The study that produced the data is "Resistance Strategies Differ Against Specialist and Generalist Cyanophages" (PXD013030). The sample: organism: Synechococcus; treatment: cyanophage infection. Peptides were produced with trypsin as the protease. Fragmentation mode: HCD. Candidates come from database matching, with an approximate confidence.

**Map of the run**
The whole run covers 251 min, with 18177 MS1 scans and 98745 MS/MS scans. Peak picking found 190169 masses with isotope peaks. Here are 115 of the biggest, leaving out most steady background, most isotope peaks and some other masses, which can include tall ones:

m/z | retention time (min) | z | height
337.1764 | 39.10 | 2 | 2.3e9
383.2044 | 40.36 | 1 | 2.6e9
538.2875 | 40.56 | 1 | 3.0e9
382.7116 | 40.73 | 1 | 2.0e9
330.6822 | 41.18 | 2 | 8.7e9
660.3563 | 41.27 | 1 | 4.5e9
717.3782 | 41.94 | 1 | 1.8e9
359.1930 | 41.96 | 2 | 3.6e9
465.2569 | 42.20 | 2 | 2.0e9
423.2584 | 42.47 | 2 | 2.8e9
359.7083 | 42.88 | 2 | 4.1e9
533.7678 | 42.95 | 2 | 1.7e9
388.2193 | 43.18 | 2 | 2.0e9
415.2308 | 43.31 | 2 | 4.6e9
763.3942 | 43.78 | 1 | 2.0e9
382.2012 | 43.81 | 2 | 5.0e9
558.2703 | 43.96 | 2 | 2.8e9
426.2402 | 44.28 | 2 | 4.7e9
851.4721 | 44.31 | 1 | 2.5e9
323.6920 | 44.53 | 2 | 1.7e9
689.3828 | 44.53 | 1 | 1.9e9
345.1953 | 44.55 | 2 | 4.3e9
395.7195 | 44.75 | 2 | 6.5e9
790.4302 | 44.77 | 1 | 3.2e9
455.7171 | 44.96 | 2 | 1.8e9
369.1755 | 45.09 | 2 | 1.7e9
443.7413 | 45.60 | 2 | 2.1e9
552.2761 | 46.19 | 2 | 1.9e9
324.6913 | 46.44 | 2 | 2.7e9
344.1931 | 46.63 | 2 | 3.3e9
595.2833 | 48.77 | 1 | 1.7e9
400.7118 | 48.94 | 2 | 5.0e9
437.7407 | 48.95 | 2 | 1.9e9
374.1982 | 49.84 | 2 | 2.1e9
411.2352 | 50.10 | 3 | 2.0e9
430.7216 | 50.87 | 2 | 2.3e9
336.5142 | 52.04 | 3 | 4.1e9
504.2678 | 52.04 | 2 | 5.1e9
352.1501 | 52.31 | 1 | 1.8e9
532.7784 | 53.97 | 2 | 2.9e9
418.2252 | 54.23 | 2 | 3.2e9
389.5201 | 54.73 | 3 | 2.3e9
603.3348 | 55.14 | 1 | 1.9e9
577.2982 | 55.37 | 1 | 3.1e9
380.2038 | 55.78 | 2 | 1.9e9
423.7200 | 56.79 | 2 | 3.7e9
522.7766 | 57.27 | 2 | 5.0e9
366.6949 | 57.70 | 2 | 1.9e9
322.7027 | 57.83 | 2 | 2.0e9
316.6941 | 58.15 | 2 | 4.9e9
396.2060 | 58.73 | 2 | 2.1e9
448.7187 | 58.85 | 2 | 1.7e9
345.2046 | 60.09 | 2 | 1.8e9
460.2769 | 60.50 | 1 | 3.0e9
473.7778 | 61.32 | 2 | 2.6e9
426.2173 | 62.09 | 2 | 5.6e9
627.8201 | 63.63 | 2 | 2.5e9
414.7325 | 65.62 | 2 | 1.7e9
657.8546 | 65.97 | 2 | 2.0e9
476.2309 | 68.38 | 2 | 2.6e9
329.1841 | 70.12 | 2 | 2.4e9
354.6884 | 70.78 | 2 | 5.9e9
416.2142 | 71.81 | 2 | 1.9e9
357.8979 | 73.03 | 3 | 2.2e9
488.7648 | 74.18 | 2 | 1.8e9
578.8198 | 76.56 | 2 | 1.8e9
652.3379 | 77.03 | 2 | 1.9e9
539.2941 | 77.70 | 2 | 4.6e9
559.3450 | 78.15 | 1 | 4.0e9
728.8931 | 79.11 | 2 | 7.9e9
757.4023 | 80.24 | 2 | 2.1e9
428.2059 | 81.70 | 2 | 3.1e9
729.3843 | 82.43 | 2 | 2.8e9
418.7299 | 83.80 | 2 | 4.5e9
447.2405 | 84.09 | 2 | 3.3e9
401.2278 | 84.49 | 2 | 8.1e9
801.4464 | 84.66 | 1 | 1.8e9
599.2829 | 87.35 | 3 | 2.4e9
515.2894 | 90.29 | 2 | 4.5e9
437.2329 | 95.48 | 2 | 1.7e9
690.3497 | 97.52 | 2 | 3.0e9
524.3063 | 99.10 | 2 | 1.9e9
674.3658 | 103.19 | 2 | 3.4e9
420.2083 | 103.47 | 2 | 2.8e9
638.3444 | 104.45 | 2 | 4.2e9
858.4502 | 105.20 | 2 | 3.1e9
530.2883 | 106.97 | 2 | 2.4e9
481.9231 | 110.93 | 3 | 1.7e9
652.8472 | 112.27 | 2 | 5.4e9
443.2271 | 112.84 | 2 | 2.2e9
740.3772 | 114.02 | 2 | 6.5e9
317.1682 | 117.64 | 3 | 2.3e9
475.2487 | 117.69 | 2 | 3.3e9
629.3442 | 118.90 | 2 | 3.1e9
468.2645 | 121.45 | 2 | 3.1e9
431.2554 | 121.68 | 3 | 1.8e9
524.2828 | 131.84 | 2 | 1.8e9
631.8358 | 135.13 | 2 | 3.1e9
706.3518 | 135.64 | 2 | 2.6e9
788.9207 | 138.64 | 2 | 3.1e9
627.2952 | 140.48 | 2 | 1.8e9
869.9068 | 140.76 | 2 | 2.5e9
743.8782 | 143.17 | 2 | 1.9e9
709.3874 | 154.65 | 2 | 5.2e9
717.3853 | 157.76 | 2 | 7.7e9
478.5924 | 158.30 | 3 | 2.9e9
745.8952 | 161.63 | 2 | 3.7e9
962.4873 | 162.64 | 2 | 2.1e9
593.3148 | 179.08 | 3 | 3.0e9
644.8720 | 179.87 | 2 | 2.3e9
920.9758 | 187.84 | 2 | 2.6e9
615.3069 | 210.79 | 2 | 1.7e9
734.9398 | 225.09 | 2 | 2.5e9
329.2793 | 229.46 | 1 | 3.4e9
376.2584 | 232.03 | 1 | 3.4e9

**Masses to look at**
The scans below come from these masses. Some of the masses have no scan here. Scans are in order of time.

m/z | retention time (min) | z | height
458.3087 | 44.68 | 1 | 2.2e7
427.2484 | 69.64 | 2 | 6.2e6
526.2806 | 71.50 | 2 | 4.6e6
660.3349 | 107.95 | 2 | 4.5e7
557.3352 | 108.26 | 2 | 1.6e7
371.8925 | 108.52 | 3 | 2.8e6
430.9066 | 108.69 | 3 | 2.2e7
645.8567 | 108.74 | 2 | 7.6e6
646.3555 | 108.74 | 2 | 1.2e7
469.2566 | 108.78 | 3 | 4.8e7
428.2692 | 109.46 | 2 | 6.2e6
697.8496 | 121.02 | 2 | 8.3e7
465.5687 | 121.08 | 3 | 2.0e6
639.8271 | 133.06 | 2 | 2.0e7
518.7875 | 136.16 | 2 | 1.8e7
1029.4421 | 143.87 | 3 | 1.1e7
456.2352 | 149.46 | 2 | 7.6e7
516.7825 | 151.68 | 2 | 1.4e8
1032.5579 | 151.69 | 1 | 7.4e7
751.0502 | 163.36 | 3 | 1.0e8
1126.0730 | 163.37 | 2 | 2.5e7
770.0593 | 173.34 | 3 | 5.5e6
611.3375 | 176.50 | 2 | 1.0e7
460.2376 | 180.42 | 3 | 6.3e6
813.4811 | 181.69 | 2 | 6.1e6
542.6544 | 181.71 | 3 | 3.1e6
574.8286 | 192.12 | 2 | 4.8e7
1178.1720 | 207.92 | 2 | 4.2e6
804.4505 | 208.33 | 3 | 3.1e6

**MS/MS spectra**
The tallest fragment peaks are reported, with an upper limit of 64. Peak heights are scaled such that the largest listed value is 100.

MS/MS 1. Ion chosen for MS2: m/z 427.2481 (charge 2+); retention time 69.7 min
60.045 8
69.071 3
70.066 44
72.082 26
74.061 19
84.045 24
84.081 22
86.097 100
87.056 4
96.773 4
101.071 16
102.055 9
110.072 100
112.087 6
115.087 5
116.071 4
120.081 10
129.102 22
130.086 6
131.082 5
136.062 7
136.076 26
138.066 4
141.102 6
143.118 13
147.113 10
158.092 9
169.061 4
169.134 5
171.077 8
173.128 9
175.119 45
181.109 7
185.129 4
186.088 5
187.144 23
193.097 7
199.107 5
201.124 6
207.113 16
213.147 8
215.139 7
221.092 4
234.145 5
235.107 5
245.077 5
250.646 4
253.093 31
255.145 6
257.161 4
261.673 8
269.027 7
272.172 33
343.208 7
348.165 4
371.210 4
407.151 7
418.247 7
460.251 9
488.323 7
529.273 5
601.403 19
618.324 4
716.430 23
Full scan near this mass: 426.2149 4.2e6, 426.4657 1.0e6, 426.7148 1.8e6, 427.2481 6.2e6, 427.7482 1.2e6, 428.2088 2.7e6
Peak annotations:
y1 +R: 175.119
y4 +TLV: 488.323
y5 +L: 601.403
y6 +D: 716.430
b2 +HD: 253.093
y1-NH3: 158.092
y2-NH3: 257.161
b3-H2O: 348.165
parent-H2O++: 418.247
int LT-CO: 187.144
int LT: 215.139
immonium V: 72.082
immonium T: 74.061
immonium L/I: 86.097
immonium H: 110.072
immonium R-NH3: 112.087
Peptide candidates:
1. HDLTLVR | 0.95

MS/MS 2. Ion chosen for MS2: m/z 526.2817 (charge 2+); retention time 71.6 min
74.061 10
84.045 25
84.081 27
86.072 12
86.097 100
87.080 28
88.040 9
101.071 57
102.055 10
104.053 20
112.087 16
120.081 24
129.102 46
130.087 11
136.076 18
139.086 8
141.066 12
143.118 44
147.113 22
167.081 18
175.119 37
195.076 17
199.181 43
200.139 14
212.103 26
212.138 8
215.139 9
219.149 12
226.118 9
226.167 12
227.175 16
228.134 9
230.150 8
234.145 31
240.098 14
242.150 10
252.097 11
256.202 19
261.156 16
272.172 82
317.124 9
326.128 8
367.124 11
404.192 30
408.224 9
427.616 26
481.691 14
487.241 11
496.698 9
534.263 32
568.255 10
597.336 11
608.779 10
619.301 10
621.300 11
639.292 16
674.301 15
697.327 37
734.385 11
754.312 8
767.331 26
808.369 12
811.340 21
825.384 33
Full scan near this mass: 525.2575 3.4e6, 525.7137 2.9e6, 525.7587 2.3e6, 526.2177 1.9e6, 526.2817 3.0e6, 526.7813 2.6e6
Peak annotations:
y1 +R: 175.119
y5: 534.263
y6 +Y: 697.327
y7 +Q: 825.384
b2 +LL: 227.175
y7-H2O++: 404.192
a2: 199.181
immonium Q-NH3: 84.045
immonium L/I: 86.097
immonium Q: 101.071
immonium R-NH3: 112.087
immonium Y: 136.076
Peptide candidates:
1. LLQYGSQSR | 0.98

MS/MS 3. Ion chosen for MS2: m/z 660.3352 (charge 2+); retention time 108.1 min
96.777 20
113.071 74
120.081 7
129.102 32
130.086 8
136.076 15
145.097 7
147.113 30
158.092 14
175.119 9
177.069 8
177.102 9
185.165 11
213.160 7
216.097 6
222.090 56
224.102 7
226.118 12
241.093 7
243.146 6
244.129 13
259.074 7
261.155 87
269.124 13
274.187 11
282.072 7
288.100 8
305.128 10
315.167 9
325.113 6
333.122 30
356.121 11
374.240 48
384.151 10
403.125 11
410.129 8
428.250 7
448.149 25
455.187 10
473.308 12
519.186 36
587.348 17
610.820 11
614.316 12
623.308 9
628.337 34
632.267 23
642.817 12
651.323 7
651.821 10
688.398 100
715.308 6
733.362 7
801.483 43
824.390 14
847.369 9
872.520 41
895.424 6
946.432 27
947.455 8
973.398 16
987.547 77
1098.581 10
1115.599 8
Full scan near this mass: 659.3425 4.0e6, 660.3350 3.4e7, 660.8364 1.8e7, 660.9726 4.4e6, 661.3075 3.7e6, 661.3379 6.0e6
Peak annotations:
y1 +K: 147.113
y2 +N: 261.155
y3 +I: 374.240
y4 +V: 473.308
y5 +N: 587.348
y6 +T: 688.398
y7 +I: 801.483
y8 +A: 872.520
y9 +D: 987.547
y10 +Q: 1115.599
b2 +[Carbamidomethyl]-M[Oxidation]Q: 333.122
b3 +D: 448.149
b4 +A: 519.186
b5 +I: 632.267
b8 +TNV: 946.432
y1-H2O: 129.102
y1-NH3: 130.086
y2-H2O: 243.146
y2-NH3: 244.129
y8-NH3++: 428.250
y10-NH3: 1098.581
b2-CH4SO: 269.124
b3-CH4SO: 384.151
b4-CH4SO: 455.187
b6-H2O: 715.308
a1: 177.069
a2: 305.128
parent-CH4SO++: 628.337
parent-H2O++: 651.323
parent-NH3++: 651.821
int VI-CO: 185.165
int VI: 213.160
int TN: 216.097
int TNV: 315.167
Peptide candidates:
1. [Carbamidomethyl]-M[Oxidation]QDAITNVINK | 0.90

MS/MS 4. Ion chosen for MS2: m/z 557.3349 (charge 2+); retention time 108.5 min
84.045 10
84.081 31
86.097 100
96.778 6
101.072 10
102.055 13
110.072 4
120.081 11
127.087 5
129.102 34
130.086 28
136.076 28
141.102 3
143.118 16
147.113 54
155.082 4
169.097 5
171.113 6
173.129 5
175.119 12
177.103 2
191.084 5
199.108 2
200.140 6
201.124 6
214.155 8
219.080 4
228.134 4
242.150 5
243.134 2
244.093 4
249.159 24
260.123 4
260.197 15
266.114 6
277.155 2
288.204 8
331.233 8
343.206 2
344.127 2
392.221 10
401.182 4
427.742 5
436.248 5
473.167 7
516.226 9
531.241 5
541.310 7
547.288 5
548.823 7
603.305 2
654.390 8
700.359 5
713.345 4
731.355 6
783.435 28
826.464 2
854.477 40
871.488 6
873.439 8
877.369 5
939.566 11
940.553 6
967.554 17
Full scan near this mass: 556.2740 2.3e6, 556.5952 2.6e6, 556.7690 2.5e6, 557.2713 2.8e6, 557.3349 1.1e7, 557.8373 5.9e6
Peak annotations:
y1 +K: 147.113
y2 +I: 260.197
y3 +A: 331.233
b5: 541.310
b6 +L: 654.390
b7 +E: 783.435
b7++: 392.221
b8 +A: 854.477
b8++: 427.742
b9 +I: 967.554
y1-H2O: 129.102
y1-NH3: 130.086
y8-H2O: 826.464
a9: 939.566
parent-NH3++: 548.823
int LE: 243.134
immonium E-H2O: 84.045
immonium K-NH3: 84.081
immonium L/I: 86.097
immonium E: 102.055
Peptide candidates:
1. RLEAALEAIK | 0.95

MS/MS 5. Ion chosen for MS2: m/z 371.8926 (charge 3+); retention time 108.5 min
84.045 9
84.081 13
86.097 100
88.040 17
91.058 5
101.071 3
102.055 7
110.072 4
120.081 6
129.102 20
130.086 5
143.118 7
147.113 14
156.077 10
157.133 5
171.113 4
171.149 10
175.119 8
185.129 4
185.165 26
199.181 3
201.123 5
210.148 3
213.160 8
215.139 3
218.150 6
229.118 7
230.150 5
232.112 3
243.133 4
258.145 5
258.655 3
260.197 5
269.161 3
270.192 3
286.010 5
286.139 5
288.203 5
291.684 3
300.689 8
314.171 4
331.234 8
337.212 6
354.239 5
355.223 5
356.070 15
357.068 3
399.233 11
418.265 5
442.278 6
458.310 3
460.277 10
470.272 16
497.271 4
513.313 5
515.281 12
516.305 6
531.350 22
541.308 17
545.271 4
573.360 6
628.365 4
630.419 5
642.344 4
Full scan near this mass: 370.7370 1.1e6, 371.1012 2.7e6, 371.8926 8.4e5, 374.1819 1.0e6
The same neutral mass as scan 4, at another charge and at about the same time. Recurring here: that scan's b5, y1, y2 and y3.
Peak annotations:
y1 +K: 147.113
y2 +I: 260.197
y3 +A: 331.234
y4 +E: 460.277
y5 +L: 573.360
b2 +RL: 270.192
b3 +E: 399.233
b4 +A: 470.272
b5 +A: 541.308
y1-H2O: 129.102
y1-NH3: 130.086
a4: 442.278
a5: 513.313
int LEA: 314.171
immonium E-H2O: 84.045
immonium K-NH3: 84.081
immonium L/I: 86.097
immonium E: 102.055
Peptide candidates:
1. RLEAALEAIK | 0.99

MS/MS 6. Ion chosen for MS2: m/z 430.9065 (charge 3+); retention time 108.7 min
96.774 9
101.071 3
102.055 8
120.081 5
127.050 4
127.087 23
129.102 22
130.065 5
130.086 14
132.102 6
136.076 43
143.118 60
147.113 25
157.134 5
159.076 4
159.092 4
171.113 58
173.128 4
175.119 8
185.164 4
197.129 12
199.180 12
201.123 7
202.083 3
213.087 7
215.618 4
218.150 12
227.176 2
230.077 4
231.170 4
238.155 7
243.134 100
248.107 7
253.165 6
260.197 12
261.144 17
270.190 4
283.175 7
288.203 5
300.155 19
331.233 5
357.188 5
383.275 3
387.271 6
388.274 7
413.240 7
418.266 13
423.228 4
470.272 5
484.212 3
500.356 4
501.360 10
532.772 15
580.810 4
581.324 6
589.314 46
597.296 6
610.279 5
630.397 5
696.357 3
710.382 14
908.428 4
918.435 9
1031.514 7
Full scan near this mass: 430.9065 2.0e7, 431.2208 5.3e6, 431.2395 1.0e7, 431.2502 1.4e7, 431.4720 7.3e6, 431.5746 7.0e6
Peak annotations:
y1 +K: 147.113
y2 +L: 260.197
y3 +A: 331.233
y4 +S: 418.266
y5 +Y: 581.324
y6 +D: 696.357
y8 +PD: 908.428
y9++ +R: 532.772
y10++ +L: 589.314
b2 +LL: 227.176
b3 +R: 383.275
b6 +PDD: 710.382
b9 +YSA: 1031.514
y1-H2O: 129.102
y1-NH3: 130.086
y4-NH3++: 201.123
a2: 199.180
int RPDD: 484.212
immonium Y: 136.076
Peptide candidates:
1. LLRPDDYSALK | 0.99

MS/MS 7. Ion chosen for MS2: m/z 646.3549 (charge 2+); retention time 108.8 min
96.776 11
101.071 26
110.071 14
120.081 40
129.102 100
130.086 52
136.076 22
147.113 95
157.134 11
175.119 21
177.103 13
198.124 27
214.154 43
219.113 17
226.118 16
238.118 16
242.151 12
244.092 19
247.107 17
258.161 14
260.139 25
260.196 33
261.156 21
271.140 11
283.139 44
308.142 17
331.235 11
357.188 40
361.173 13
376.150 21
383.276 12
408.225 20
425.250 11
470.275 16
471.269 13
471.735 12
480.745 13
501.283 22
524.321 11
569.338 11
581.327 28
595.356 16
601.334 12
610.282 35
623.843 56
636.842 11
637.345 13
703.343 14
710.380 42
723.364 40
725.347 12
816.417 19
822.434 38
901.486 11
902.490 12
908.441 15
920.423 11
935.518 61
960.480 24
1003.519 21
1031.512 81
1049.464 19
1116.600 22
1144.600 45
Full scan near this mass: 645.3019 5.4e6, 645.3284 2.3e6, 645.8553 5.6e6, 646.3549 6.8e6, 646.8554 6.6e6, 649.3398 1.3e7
Peak annotations:
y1 +K: 147.113
y2 +L: 260.196
y3 +A: 331.235
y5 +YS: 581.327
y8 +PDD: 908.441
b3 +LLR: 383.276
b5 +PD: 595.356
b6 +D: 710.380
b8 +YS: 960.480
b8++: 480.745
b9 +A: 1031.512
b10 +L: 1144.600
y1-H2O: 129.102
y1-NH3: 130.086
b8-H2O++: 471.735
a9: 1003.519
a10: 1116.600
parent-H2O++: 636.842
parent-NH3++: 637.345
immonium Y: 136.076
Peptide candidates:
1. LLRPDDYSALK isolated at M+1 | 0.99

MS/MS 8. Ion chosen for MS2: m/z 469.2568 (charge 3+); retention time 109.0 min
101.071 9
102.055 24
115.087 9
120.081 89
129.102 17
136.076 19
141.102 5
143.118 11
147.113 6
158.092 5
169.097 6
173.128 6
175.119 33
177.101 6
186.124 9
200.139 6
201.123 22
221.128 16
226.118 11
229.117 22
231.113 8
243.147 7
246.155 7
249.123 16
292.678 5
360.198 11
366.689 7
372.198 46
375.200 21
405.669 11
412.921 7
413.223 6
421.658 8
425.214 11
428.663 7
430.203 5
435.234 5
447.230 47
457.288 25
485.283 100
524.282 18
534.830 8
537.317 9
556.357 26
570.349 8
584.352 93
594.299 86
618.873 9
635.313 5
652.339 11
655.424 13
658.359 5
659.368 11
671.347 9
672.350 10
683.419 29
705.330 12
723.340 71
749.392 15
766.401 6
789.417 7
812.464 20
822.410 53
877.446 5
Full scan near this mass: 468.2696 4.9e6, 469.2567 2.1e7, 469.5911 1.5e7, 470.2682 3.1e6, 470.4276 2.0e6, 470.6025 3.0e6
Peak annotations:
y1 +R: 175.119
y2 +A: 246.155
y3 +N: 360.198
y4 +S: 447.230
y5 +F: 594.299
y6 +E: 723.340
y7 +V: 822.410
b3 +RSQ: 372.198
b4 +L: 485.283
b4++: 243.147
b5 +V: 584.352
b5++: 292.678
b6 +V: 683.419
b7 +E: 812.464
y1-NH3: 158.092
y4-NH3: 430.203
y6-H2O: 705.330
a4: 457.288
a5: 556.357
a6: 655.424
int VE-CO: 201.123
int VE: 229.117
immonium Q: 101.071
immonium E: 102.055
immonium F: 120.081
Peptide candidates:
1. RSQLVVEFSNAR | 0.99

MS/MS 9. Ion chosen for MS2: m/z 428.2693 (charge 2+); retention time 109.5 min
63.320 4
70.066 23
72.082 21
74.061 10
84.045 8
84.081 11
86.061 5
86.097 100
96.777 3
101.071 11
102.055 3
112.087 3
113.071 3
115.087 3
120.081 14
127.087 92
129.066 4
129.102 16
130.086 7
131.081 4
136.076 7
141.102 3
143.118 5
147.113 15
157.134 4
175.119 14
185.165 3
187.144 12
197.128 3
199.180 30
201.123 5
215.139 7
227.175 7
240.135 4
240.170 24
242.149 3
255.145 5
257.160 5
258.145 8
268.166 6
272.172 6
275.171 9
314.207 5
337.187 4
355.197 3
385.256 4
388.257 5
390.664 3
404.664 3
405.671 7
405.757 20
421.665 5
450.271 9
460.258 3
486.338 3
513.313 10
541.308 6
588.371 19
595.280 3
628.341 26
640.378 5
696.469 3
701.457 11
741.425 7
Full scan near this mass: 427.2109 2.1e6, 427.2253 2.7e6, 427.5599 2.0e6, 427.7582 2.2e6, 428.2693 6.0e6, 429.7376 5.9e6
Peak annotations:
y1 +K: 147.113
y3 +GA: 275.171
y4 +L: 388.257
b2 +TV: 201.123
b3 +L: 314.207
y1-H2O: 129.102
y1-NH3: 130.086
y3-H2O: 257.160
y3-NH3: 258.145
b5-H2O: 450.271
a1: 74.061
int LGA: 242.149
int LPG: 268.166
immonium P: 70.066
immonium V: 72.082
immonium K-NH3: 84.081
immonium L/I: 86.097
Peptide candidates:
1. TVLPGLGAK | 0.65

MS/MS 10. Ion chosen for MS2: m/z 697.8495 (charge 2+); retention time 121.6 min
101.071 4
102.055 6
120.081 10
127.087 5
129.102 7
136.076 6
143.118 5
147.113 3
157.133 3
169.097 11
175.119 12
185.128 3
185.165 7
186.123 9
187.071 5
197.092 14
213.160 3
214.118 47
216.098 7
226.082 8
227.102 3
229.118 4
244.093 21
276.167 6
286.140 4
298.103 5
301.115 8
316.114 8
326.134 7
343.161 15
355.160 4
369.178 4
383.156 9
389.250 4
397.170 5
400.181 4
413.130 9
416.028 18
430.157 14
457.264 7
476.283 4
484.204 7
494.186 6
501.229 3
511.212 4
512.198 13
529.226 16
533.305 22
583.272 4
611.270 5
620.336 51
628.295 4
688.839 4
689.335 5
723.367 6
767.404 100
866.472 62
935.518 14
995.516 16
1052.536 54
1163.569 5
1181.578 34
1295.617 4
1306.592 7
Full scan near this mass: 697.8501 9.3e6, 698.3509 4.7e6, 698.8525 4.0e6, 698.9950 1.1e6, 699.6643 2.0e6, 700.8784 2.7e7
Peak annotations:
y1 +R: 175.119
y2 +T: 276.167
y3 +I: 389.250
y4 +S: 476.283
y5 +G: 533.305
y6 +S: 620.336
y7 +F: 767.404
y8 +V: 866.472
y9 +E: 995.516
y10 +G: 1052.536
y11 +E: 1181.578
y12 +N: 1295.617
b2 +VN: 214.118
b3 +E: 343.161
b4 +G: 400.181
b5 +E: 529.226
b6 +V: 628.295
y11-H2O: 1163.569
b2-NH3: 197.092
b3-NH3: 326.134
b4-NH3: 383.156
b5-H2O: 511.212
b5-NH3: 512.198
b6-NH3: 611.270
a2: 186.123
a5: 501.229
parent-H2O++: 688.839
parent-NH3++: 689.335
int EG: 187.071
int NE-CO: 216.098
int NE-H2O: 226.082
int EV: 229.118
int NE: 244.093
int GEV: 286.140
int EGE-H2O: 298.103
int NEG: 301.115
int EGE: 316.114
int NEGE: 430.157
immonium E: 102.055
immonium F: 120.081
Peptide candidates:
1. VNEGEVFSGSITR | 0.99

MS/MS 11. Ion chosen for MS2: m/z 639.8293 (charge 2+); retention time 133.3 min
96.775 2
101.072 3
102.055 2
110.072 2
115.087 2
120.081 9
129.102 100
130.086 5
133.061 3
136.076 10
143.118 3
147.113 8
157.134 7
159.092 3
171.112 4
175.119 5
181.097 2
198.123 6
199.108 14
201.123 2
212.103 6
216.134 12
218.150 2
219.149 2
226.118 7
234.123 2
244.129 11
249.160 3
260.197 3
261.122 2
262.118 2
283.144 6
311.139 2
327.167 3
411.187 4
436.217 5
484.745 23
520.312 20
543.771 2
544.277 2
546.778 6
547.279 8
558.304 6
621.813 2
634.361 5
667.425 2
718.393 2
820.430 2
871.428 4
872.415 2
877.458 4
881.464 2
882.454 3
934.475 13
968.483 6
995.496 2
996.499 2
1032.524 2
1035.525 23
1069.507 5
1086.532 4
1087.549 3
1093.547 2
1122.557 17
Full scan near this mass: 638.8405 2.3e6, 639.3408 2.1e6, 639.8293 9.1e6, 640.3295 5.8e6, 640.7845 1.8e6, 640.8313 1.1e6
Peak annotations:
y1 +K: 147.113
y2 +L: 260.197
y4 +PY: 520.312
y5 +N: 634.361
y6 +W: 820.430
y7 +G: 877.458
y8 +G: 934.475
y9 +T: 1035.525
y10 +S: 1122.557
b2 +[Carbamidomethyl]-VS: 244.129
y1-NH3: 130.086
b2-H2O: 226.118
b3-H2O: 327.167
a1: 129.102
a2: 216.134
int NP: 212.103
int PY: 261.122
immonium Y: 136.076
immonium W: 159.092
Peptide candidates:
1. [Carbamidomethyl]-VSTGGWNPYLK | 0.85

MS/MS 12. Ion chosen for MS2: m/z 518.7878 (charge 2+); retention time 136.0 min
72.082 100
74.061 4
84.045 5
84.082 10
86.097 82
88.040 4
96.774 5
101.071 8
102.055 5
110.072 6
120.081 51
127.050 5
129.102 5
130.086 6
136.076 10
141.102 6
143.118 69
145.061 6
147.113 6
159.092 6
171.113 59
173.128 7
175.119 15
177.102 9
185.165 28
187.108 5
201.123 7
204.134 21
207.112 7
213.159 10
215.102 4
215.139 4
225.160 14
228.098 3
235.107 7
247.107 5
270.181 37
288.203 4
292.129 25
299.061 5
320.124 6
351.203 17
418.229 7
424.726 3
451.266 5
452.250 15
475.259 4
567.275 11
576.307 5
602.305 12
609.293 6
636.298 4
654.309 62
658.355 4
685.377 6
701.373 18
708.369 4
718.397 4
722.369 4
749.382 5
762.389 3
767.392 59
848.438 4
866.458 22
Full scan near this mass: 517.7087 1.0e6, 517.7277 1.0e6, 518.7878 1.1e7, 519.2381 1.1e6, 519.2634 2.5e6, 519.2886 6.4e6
Peak annotations: none
Peptide candidates: no reliable match

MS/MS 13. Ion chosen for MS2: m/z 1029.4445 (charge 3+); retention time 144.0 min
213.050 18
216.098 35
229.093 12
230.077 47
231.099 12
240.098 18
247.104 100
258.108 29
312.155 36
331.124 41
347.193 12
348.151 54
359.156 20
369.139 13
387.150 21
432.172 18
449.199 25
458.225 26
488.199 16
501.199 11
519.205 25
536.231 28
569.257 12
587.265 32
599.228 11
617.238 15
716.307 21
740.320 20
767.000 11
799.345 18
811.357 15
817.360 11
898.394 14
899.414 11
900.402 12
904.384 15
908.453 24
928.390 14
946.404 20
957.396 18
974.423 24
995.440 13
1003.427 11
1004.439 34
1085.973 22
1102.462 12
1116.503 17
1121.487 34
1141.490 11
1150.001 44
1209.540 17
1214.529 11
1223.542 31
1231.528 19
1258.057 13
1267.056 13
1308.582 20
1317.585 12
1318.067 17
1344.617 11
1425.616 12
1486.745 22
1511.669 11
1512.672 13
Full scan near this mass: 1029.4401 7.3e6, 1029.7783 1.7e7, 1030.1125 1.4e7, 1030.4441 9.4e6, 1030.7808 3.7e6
Peak annotations: none
Peptide candidates: none found

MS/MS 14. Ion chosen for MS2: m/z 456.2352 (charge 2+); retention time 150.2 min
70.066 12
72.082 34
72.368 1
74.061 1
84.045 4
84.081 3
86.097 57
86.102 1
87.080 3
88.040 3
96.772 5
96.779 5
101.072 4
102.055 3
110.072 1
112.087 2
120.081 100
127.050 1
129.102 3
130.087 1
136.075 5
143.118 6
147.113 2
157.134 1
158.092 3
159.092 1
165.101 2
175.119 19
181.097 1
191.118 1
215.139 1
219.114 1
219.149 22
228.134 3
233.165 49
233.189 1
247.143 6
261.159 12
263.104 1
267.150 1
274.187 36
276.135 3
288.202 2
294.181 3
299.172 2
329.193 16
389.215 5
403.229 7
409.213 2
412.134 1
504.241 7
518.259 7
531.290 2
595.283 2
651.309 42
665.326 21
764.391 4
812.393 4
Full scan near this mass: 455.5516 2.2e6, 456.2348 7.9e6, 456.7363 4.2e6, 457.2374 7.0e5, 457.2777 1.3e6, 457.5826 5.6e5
Peak annotations:
y1 +R: 175.119
y2 +V: 274.187
y3 +D: 389.215
y4 +D: 504.241
y5 +F: 651.309
y6 +L: 764.391
b2 +FL: 261.159
y1-NH3: 158.092
a2: 233.165
int FD: 263.104
immonium V: 72.082
immonium L/I: 86.097
immonium D: 88.040
immonium R-NH3: 112.087
immonium F: 120.081
Peptide candidates:
1. FLFDDVR | 0.70
2. FIFDDVR | 0.25

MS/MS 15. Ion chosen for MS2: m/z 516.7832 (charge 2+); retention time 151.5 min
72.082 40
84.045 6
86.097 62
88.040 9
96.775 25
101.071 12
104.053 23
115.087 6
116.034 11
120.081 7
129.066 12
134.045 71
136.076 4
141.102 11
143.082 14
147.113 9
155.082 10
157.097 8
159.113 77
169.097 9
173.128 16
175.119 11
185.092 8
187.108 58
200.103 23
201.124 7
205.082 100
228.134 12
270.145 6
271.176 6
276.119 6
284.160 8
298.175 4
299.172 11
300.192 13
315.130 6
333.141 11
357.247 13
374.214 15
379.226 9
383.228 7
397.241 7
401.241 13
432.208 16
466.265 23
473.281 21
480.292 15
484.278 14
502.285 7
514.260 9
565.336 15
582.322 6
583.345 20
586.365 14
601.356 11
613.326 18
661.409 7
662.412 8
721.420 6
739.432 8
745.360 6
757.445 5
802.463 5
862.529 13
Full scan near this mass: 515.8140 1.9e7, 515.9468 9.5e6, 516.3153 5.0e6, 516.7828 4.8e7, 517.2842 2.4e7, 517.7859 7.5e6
Peak annotations:
y1 +D: 134.045
y2 +A: 205.082
y3 +A: 276.119
y4 +G: 333.141
y5 +V: 432.208
b2 +SV: 187.108
b3 +I: 300.192
b4 +T: 401.241
b5 +T: 502.285
b6 +V: 601.356
b8 +VG: 757.445
y1-H2O: 116.034
y4-H2O: 315.130
b2-H2O: 169.097
b4-H2O: 383.228
b5-H2O: 484.278
b6-H2O: 583.345
b8-H2O: 739.432
a2: 159.113
int GA-CO: 101.071
int AA-CO: 115.087
int GA: 129.066
int AA: 143.082
int VG: 157.097
int TV-CO: 173.128
int GAA: 200.103
int TV: 201.124
int VGA: 228.134
int VGAA: 299.172
immonium V: 72.082
immonium L/I: 86.097
immonium D: 88.040
Peptide candidates:
1. SVITTVVGAAD | 0.99

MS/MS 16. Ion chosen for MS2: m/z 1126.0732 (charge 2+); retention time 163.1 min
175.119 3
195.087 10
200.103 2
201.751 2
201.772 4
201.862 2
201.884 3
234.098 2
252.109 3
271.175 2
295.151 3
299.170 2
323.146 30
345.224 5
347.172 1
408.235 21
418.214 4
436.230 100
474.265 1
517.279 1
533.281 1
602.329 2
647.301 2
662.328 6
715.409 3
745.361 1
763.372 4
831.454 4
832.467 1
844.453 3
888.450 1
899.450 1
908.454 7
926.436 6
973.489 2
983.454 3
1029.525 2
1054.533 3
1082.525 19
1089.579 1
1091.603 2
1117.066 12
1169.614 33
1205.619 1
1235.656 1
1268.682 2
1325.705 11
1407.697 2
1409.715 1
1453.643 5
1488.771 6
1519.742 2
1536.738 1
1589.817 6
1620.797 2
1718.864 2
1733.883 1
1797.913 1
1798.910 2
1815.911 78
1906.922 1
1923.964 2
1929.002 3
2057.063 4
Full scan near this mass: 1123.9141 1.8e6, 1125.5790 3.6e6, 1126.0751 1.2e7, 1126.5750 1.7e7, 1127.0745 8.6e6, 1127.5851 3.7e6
Peak annotations:
y1 +R: 175.119
y3 +GI: 345.224
y4 +E: 474.265
y5 +Q: 602.329
y6 +I: 715.409
y7 +E: 844.453
y8 +E: 973.489
y10 +PV: 1169.614
y11 +V: 1268.682
y12 +G: 1325.705
y13 +Y: 1488.771
y14 +T: 1589.817
y15 +E: 1718.864
y16 +P: 1815.911
y16++: 908.454
y17 +I: 1929.002
y19 +GA: 2057.063
b2 +HG: 195.087
b3 +G: 252.109
b4 +A: 323.146
b5 +I: 436.230
b6 +P: 533.281
b7 +E: 662.328
b8 +T: 763.372
b9 +Y: 926.436
b10 +G: 983.454
b11 +V: 1082.525
b14 +PVE: 1407.697
b15 +E: 1536.738
b18 +IQE: 1906.922
y2-NH3: 271.175
y16-H2O: 1797.913
y16-H2O++: 899.450
b3-H2O: 234.098
b5-H2O: 418.214
b8-H2O: 745.361
a4: 295.151
a5: 408.235
a11: 1054.533
parent-H2O++: 1117.066
int GGAI: 299.170
int PETYGV: 647.301
y16-H2O 13C: 1798.910
Peptide candidates:
1. HGGAIPETYGVPVEEIQEGIR | 0.99

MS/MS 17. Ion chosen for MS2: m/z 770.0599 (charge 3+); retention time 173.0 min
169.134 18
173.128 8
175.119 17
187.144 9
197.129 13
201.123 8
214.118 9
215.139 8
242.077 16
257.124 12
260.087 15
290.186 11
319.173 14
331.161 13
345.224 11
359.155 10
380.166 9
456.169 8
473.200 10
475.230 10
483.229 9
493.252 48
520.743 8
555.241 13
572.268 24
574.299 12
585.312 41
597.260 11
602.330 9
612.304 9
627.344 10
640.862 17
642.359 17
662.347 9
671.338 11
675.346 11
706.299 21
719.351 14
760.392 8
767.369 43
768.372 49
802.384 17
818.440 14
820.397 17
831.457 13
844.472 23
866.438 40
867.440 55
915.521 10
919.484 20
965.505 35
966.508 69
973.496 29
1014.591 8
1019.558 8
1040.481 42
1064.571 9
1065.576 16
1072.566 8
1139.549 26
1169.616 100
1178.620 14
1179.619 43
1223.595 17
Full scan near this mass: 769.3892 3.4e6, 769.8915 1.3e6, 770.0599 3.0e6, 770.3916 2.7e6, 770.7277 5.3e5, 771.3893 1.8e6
Peak annotations:
y1 +R: 175.119
y3 +GI: 345.224
y5 +QE: 602.330
y8 +EEI: 973.496
y9 +V: 1072.566
y10 +P: 1169.616
y10++: 585.312
b4: 380.166
b5 +I: 493.252
b7 +PE: 719.351
b8 +T: 820.397
b10 +YG: 1040.481
b10++: 520.743
b11 +V: 1139.549
b8-H2O: 802.384
b9-H2O++: 483.229
Peptide candidates:
1. [Carbamidomethyl]-HGGAIPETYGVPVEEIQEGIR | 0.45
2. H[Carbamidomethyl]GGAIPETYGVPVEEIQEGIR | 0.25

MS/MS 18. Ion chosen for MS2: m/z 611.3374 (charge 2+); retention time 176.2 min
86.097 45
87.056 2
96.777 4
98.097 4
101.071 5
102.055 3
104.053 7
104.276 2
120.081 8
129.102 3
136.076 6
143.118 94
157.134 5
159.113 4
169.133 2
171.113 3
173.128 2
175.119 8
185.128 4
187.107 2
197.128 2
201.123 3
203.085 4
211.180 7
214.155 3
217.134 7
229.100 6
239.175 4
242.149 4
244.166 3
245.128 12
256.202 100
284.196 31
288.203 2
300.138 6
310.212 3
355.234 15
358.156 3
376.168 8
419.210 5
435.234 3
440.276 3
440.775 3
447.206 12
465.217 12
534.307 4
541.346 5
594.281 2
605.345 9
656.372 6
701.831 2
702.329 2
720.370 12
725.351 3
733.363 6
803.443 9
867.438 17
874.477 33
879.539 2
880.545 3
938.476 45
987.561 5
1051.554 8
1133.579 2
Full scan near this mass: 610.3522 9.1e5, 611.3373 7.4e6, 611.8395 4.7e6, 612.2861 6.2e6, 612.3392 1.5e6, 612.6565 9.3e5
Peak annotations:
y1 +R: 175.119
y2 +L: 288.203
y3 +M[Oxidation]: 435.234
y4 +V: 534.307
y5 +A: 605.345
y6 +D: 720.370
y7 +F: 867.438
y8 +A: 938.476
y9 +L: 1051.554
b1 +[Carbamidomethyl]-L: 171.113
b2 +L: 284.196
b3 +A: 355.234
y5-CH4SO: 541.346
y6-CH4SO: 656.372
y7-CH4SO: 803.443
y8-CH4SO: 874.477
y9-CH4SO: 987.561
a1: 143.118
a2: 256.202
int LA-CO: 157.134
int LA: 185.128
immonium L/I: 86.097
immonium M: 104.053
immonium F: 120.081
Peptide candidates:
1. [Carbamidomethyl]-LLAFDAVM[Oxidation]LR | 0.85

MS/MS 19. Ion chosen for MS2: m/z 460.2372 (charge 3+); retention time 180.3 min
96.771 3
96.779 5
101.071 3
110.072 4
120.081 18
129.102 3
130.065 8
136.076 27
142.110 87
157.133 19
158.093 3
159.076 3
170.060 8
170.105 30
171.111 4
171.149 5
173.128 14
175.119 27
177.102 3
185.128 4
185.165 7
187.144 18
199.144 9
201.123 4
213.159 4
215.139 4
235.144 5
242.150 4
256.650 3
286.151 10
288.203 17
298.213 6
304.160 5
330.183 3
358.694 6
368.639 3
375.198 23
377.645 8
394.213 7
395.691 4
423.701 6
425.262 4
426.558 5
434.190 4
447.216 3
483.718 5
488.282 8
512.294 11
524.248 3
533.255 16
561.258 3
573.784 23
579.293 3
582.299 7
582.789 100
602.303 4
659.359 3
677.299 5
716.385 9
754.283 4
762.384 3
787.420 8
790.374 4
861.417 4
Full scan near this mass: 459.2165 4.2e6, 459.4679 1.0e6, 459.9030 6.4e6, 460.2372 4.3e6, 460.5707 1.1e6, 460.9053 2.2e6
Peak annotations: none
Peptide candidates: not identified

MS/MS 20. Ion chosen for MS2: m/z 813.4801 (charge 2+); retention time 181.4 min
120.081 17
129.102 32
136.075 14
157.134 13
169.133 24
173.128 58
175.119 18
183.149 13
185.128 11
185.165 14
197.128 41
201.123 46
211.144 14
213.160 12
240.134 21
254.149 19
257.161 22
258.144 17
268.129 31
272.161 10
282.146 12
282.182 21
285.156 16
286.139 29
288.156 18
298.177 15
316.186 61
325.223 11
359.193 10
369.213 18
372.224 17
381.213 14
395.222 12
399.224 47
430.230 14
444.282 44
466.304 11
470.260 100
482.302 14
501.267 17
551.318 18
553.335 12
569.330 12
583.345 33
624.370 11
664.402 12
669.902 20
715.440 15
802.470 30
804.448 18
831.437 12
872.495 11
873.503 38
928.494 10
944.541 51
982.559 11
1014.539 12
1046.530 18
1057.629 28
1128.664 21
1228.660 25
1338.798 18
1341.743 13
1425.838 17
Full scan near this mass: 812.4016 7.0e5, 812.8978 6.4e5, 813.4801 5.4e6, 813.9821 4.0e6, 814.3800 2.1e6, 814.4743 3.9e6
Peak annotations:
y3 +PVT: 316.186
y4 +K: 444.282
y7 +SAI: 715.440
y8 +S: 802.470
y9 +A: 873.503
y10 +A: 944.541
y11 +L: 1057.629
y12 +A: 1128.664
y14 +PL: 1338.798
y14++: 669.902
y15 +S: 1425.838
b2 +TV: 201.123
b3 +S: 288.156
b6 +PLA: 569.330
y3-H2O: 298.177
b6-H2O: 551.318
b7-H2O: 664.402
a2: 173.128
int SAI-H2O: 254.149
int SAI: 272.161
int PLA: 282.182
int KPV: 325.223
int SSAI: 359.193
int SPLA: 369.213
int PLALA: 466.304
Peptide candidates:
1. TVSPLALAASSAIKPVT | 0.99

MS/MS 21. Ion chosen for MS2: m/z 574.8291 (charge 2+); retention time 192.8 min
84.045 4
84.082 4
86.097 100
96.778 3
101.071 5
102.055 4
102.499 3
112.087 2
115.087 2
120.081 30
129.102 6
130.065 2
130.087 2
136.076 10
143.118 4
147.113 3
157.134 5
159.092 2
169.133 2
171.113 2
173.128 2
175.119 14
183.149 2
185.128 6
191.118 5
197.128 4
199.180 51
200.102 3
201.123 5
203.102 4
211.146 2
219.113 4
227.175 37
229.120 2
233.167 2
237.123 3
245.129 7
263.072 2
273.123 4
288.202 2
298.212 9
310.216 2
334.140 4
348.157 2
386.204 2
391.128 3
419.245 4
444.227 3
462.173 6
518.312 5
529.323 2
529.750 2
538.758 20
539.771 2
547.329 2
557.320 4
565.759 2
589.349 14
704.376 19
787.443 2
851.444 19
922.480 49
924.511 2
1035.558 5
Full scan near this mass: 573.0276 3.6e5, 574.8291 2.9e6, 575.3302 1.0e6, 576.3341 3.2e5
Peak annotations:
y1 +R: 175.119
y2 +L: 288.202
y3 +M: 419.245
y4 +V: 518.312
y5 +A: 589.349
y6 +D: 704.376
y7 +F: 851.444
y8 +A: 922.480
y9 +L: 1035.558
b2 +LL: 227.175
b3 +A: 298.212
a2: 199.180
int AV-CO: 143.118
int LA-CO: 157.134
int AV: 171.113
int LA: 185.128
int AF-CO: 191.118
int AF: 219.113
int AFD: 334.140
immonium L/I: 86.097
immonium R-NH3: 112.087
immonium F: 120.081
Peptide candidates:
1. LLAFDAVMLR | 0.99

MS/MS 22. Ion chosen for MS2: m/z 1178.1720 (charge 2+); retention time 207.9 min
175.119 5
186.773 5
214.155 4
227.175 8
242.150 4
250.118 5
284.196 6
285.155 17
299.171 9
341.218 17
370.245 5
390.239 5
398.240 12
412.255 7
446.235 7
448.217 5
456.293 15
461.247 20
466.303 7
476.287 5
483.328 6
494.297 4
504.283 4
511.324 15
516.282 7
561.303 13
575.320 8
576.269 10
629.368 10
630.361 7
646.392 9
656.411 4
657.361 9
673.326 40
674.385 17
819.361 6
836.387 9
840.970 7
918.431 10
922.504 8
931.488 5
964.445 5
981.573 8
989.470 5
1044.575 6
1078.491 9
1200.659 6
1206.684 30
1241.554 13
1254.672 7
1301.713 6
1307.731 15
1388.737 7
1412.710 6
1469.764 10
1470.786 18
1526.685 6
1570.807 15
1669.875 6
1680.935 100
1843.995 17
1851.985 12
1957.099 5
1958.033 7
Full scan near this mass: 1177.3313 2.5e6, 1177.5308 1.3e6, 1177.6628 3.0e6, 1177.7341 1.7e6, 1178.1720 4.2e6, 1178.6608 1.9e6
Peak annotations:
y1 +R: 175.119
y4 +PAL: 456.293
y6 +SI: 656.411
y9 +PEV: 981.573
y11 +PQ: 1206.684
y12 +T: 1307.731
y15 +PIY: 1680.935
y15++: 840.970
y16 +Y: 1843.995
y16++: 922.504
b3 +VGQ: 285.155
b4 +I: 398.240
b5 +L: 511.324
b6 +Y: 674.385
b13: 1470.786
b5-NH3: 494.297
b6-NH3: 657.361
a4: 370.245
a5: 483.328
a6: 646.392
int QI-CO: 214.155
int IL: 227.175
int QI: 242.150
int GQI: 299.171
int ILY: 390.239
int GQIL: 412.255
Peptide candidates:
1. VGQILYPIYTPQPEVSIPALR isolated at M+1 | 0.90

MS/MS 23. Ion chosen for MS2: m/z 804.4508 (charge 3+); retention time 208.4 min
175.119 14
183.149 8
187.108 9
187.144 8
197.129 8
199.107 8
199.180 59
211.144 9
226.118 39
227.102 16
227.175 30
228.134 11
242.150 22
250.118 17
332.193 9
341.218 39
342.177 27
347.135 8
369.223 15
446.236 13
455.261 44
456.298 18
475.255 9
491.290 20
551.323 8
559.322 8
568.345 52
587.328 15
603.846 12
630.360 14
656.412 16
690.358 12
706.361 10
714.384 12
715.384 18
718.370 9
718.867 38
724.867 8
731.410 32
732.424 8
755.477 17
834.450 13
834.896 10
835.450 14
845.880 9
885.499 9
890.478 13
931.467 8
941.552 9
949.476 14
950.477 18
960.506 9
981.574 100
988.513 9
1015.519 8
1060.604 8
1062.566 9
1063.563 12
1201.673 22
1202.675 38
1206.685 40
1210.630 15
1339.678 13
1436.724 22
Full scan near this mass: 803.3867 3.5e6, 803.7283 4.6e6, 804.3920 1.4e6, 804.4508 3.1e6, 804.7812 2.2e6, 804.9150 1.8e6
Peak annotations:
y1 +R: 175.119
y4 +PAL: 456.298
y6 +SI: 656.412
y7 +V: 755.477
y9 +PE: 981.574
y9++: 491.290
y11 +PQ: 1206.685
y11++: 603.846
b3 +[Carbamidomethyl]-VGQ: 342.177
b4 +I: 455.261
b5 +L: 568.345
b6 +Y: 731.410
b8 +PI: 941.552
b5-NH3: 551.323
b6-NH3: 714.384
int PIYT: 475.255
Peptide candidates:
1. [Carbamidomethyl]-VGQILYPIYTPQPEVSIPALR | 0.65

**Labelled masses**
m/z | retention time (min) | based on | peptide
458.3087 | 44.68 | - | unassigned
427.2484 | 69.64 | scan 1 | HDLTLVR
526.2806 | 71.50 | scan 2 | LLQYGSQSR
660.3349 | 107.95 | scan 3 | [Carbamidomethyl]-M[Oxidation]QDAITNVINK
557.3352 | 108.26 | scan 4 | RLEAALEAIK
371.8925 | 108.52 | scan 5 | RLEAALEAIK
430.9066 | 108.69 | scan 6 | LLRPDDYSALK
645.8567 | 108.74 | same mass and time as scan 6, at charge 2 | LLRPDDYSALK
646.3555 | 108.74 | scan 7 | LLRPDDYSALK isolated at M+1
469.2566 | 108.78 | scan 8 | RSQLVVEFSNAR
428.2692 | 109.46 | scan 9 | TVLPGLGAK (uncertain)
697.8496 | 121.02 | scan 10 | VNEGEVFSGSITR
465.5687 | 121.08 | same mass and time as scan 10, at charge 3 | VNEGEVFSGSITR
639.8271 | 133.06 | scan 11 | [Carbamidomethyl]-VSTGGWNPYLK
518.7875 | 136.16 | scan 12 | unassigned
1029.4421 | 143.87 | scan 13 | unassigned
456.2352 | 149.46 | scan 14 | FLFDDVR (I or L uncertain)
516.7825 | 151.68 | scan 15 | SVITTVVGAAD
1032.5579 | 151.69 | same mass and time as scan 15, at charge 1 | SVITTVVGAAD
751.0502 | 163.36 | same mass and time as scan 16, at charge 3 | HGGAIPETYGVPVEEIQEGIR
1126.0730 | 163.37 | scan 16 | HGGAIPETYGVPVEEIQEGIR
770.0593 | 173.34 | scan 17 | [Carbamidomethyl]-HGGAIPETYGVPVEEIQEGIR (only a guess)
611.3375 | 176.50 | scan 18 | [Carbamidomethyl]-LLAFDAVM[Oxidation]LR
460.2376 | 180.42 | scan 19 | unassigned
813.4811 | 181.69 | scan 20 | TVSPLALAASSAIKPVT
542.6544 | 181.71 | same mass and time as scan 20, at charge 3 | TVSPLALAASSAIKPVT
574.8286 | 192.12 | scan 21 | LLAFDAVMLR
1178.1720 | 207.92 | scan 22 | VGQILYPIYTPQPEVSIPALR isolated at M+1
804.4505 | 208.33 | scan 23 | [Carbamidomethyl]-VGQILYPIYTPQPEVSIPALR (uncertain)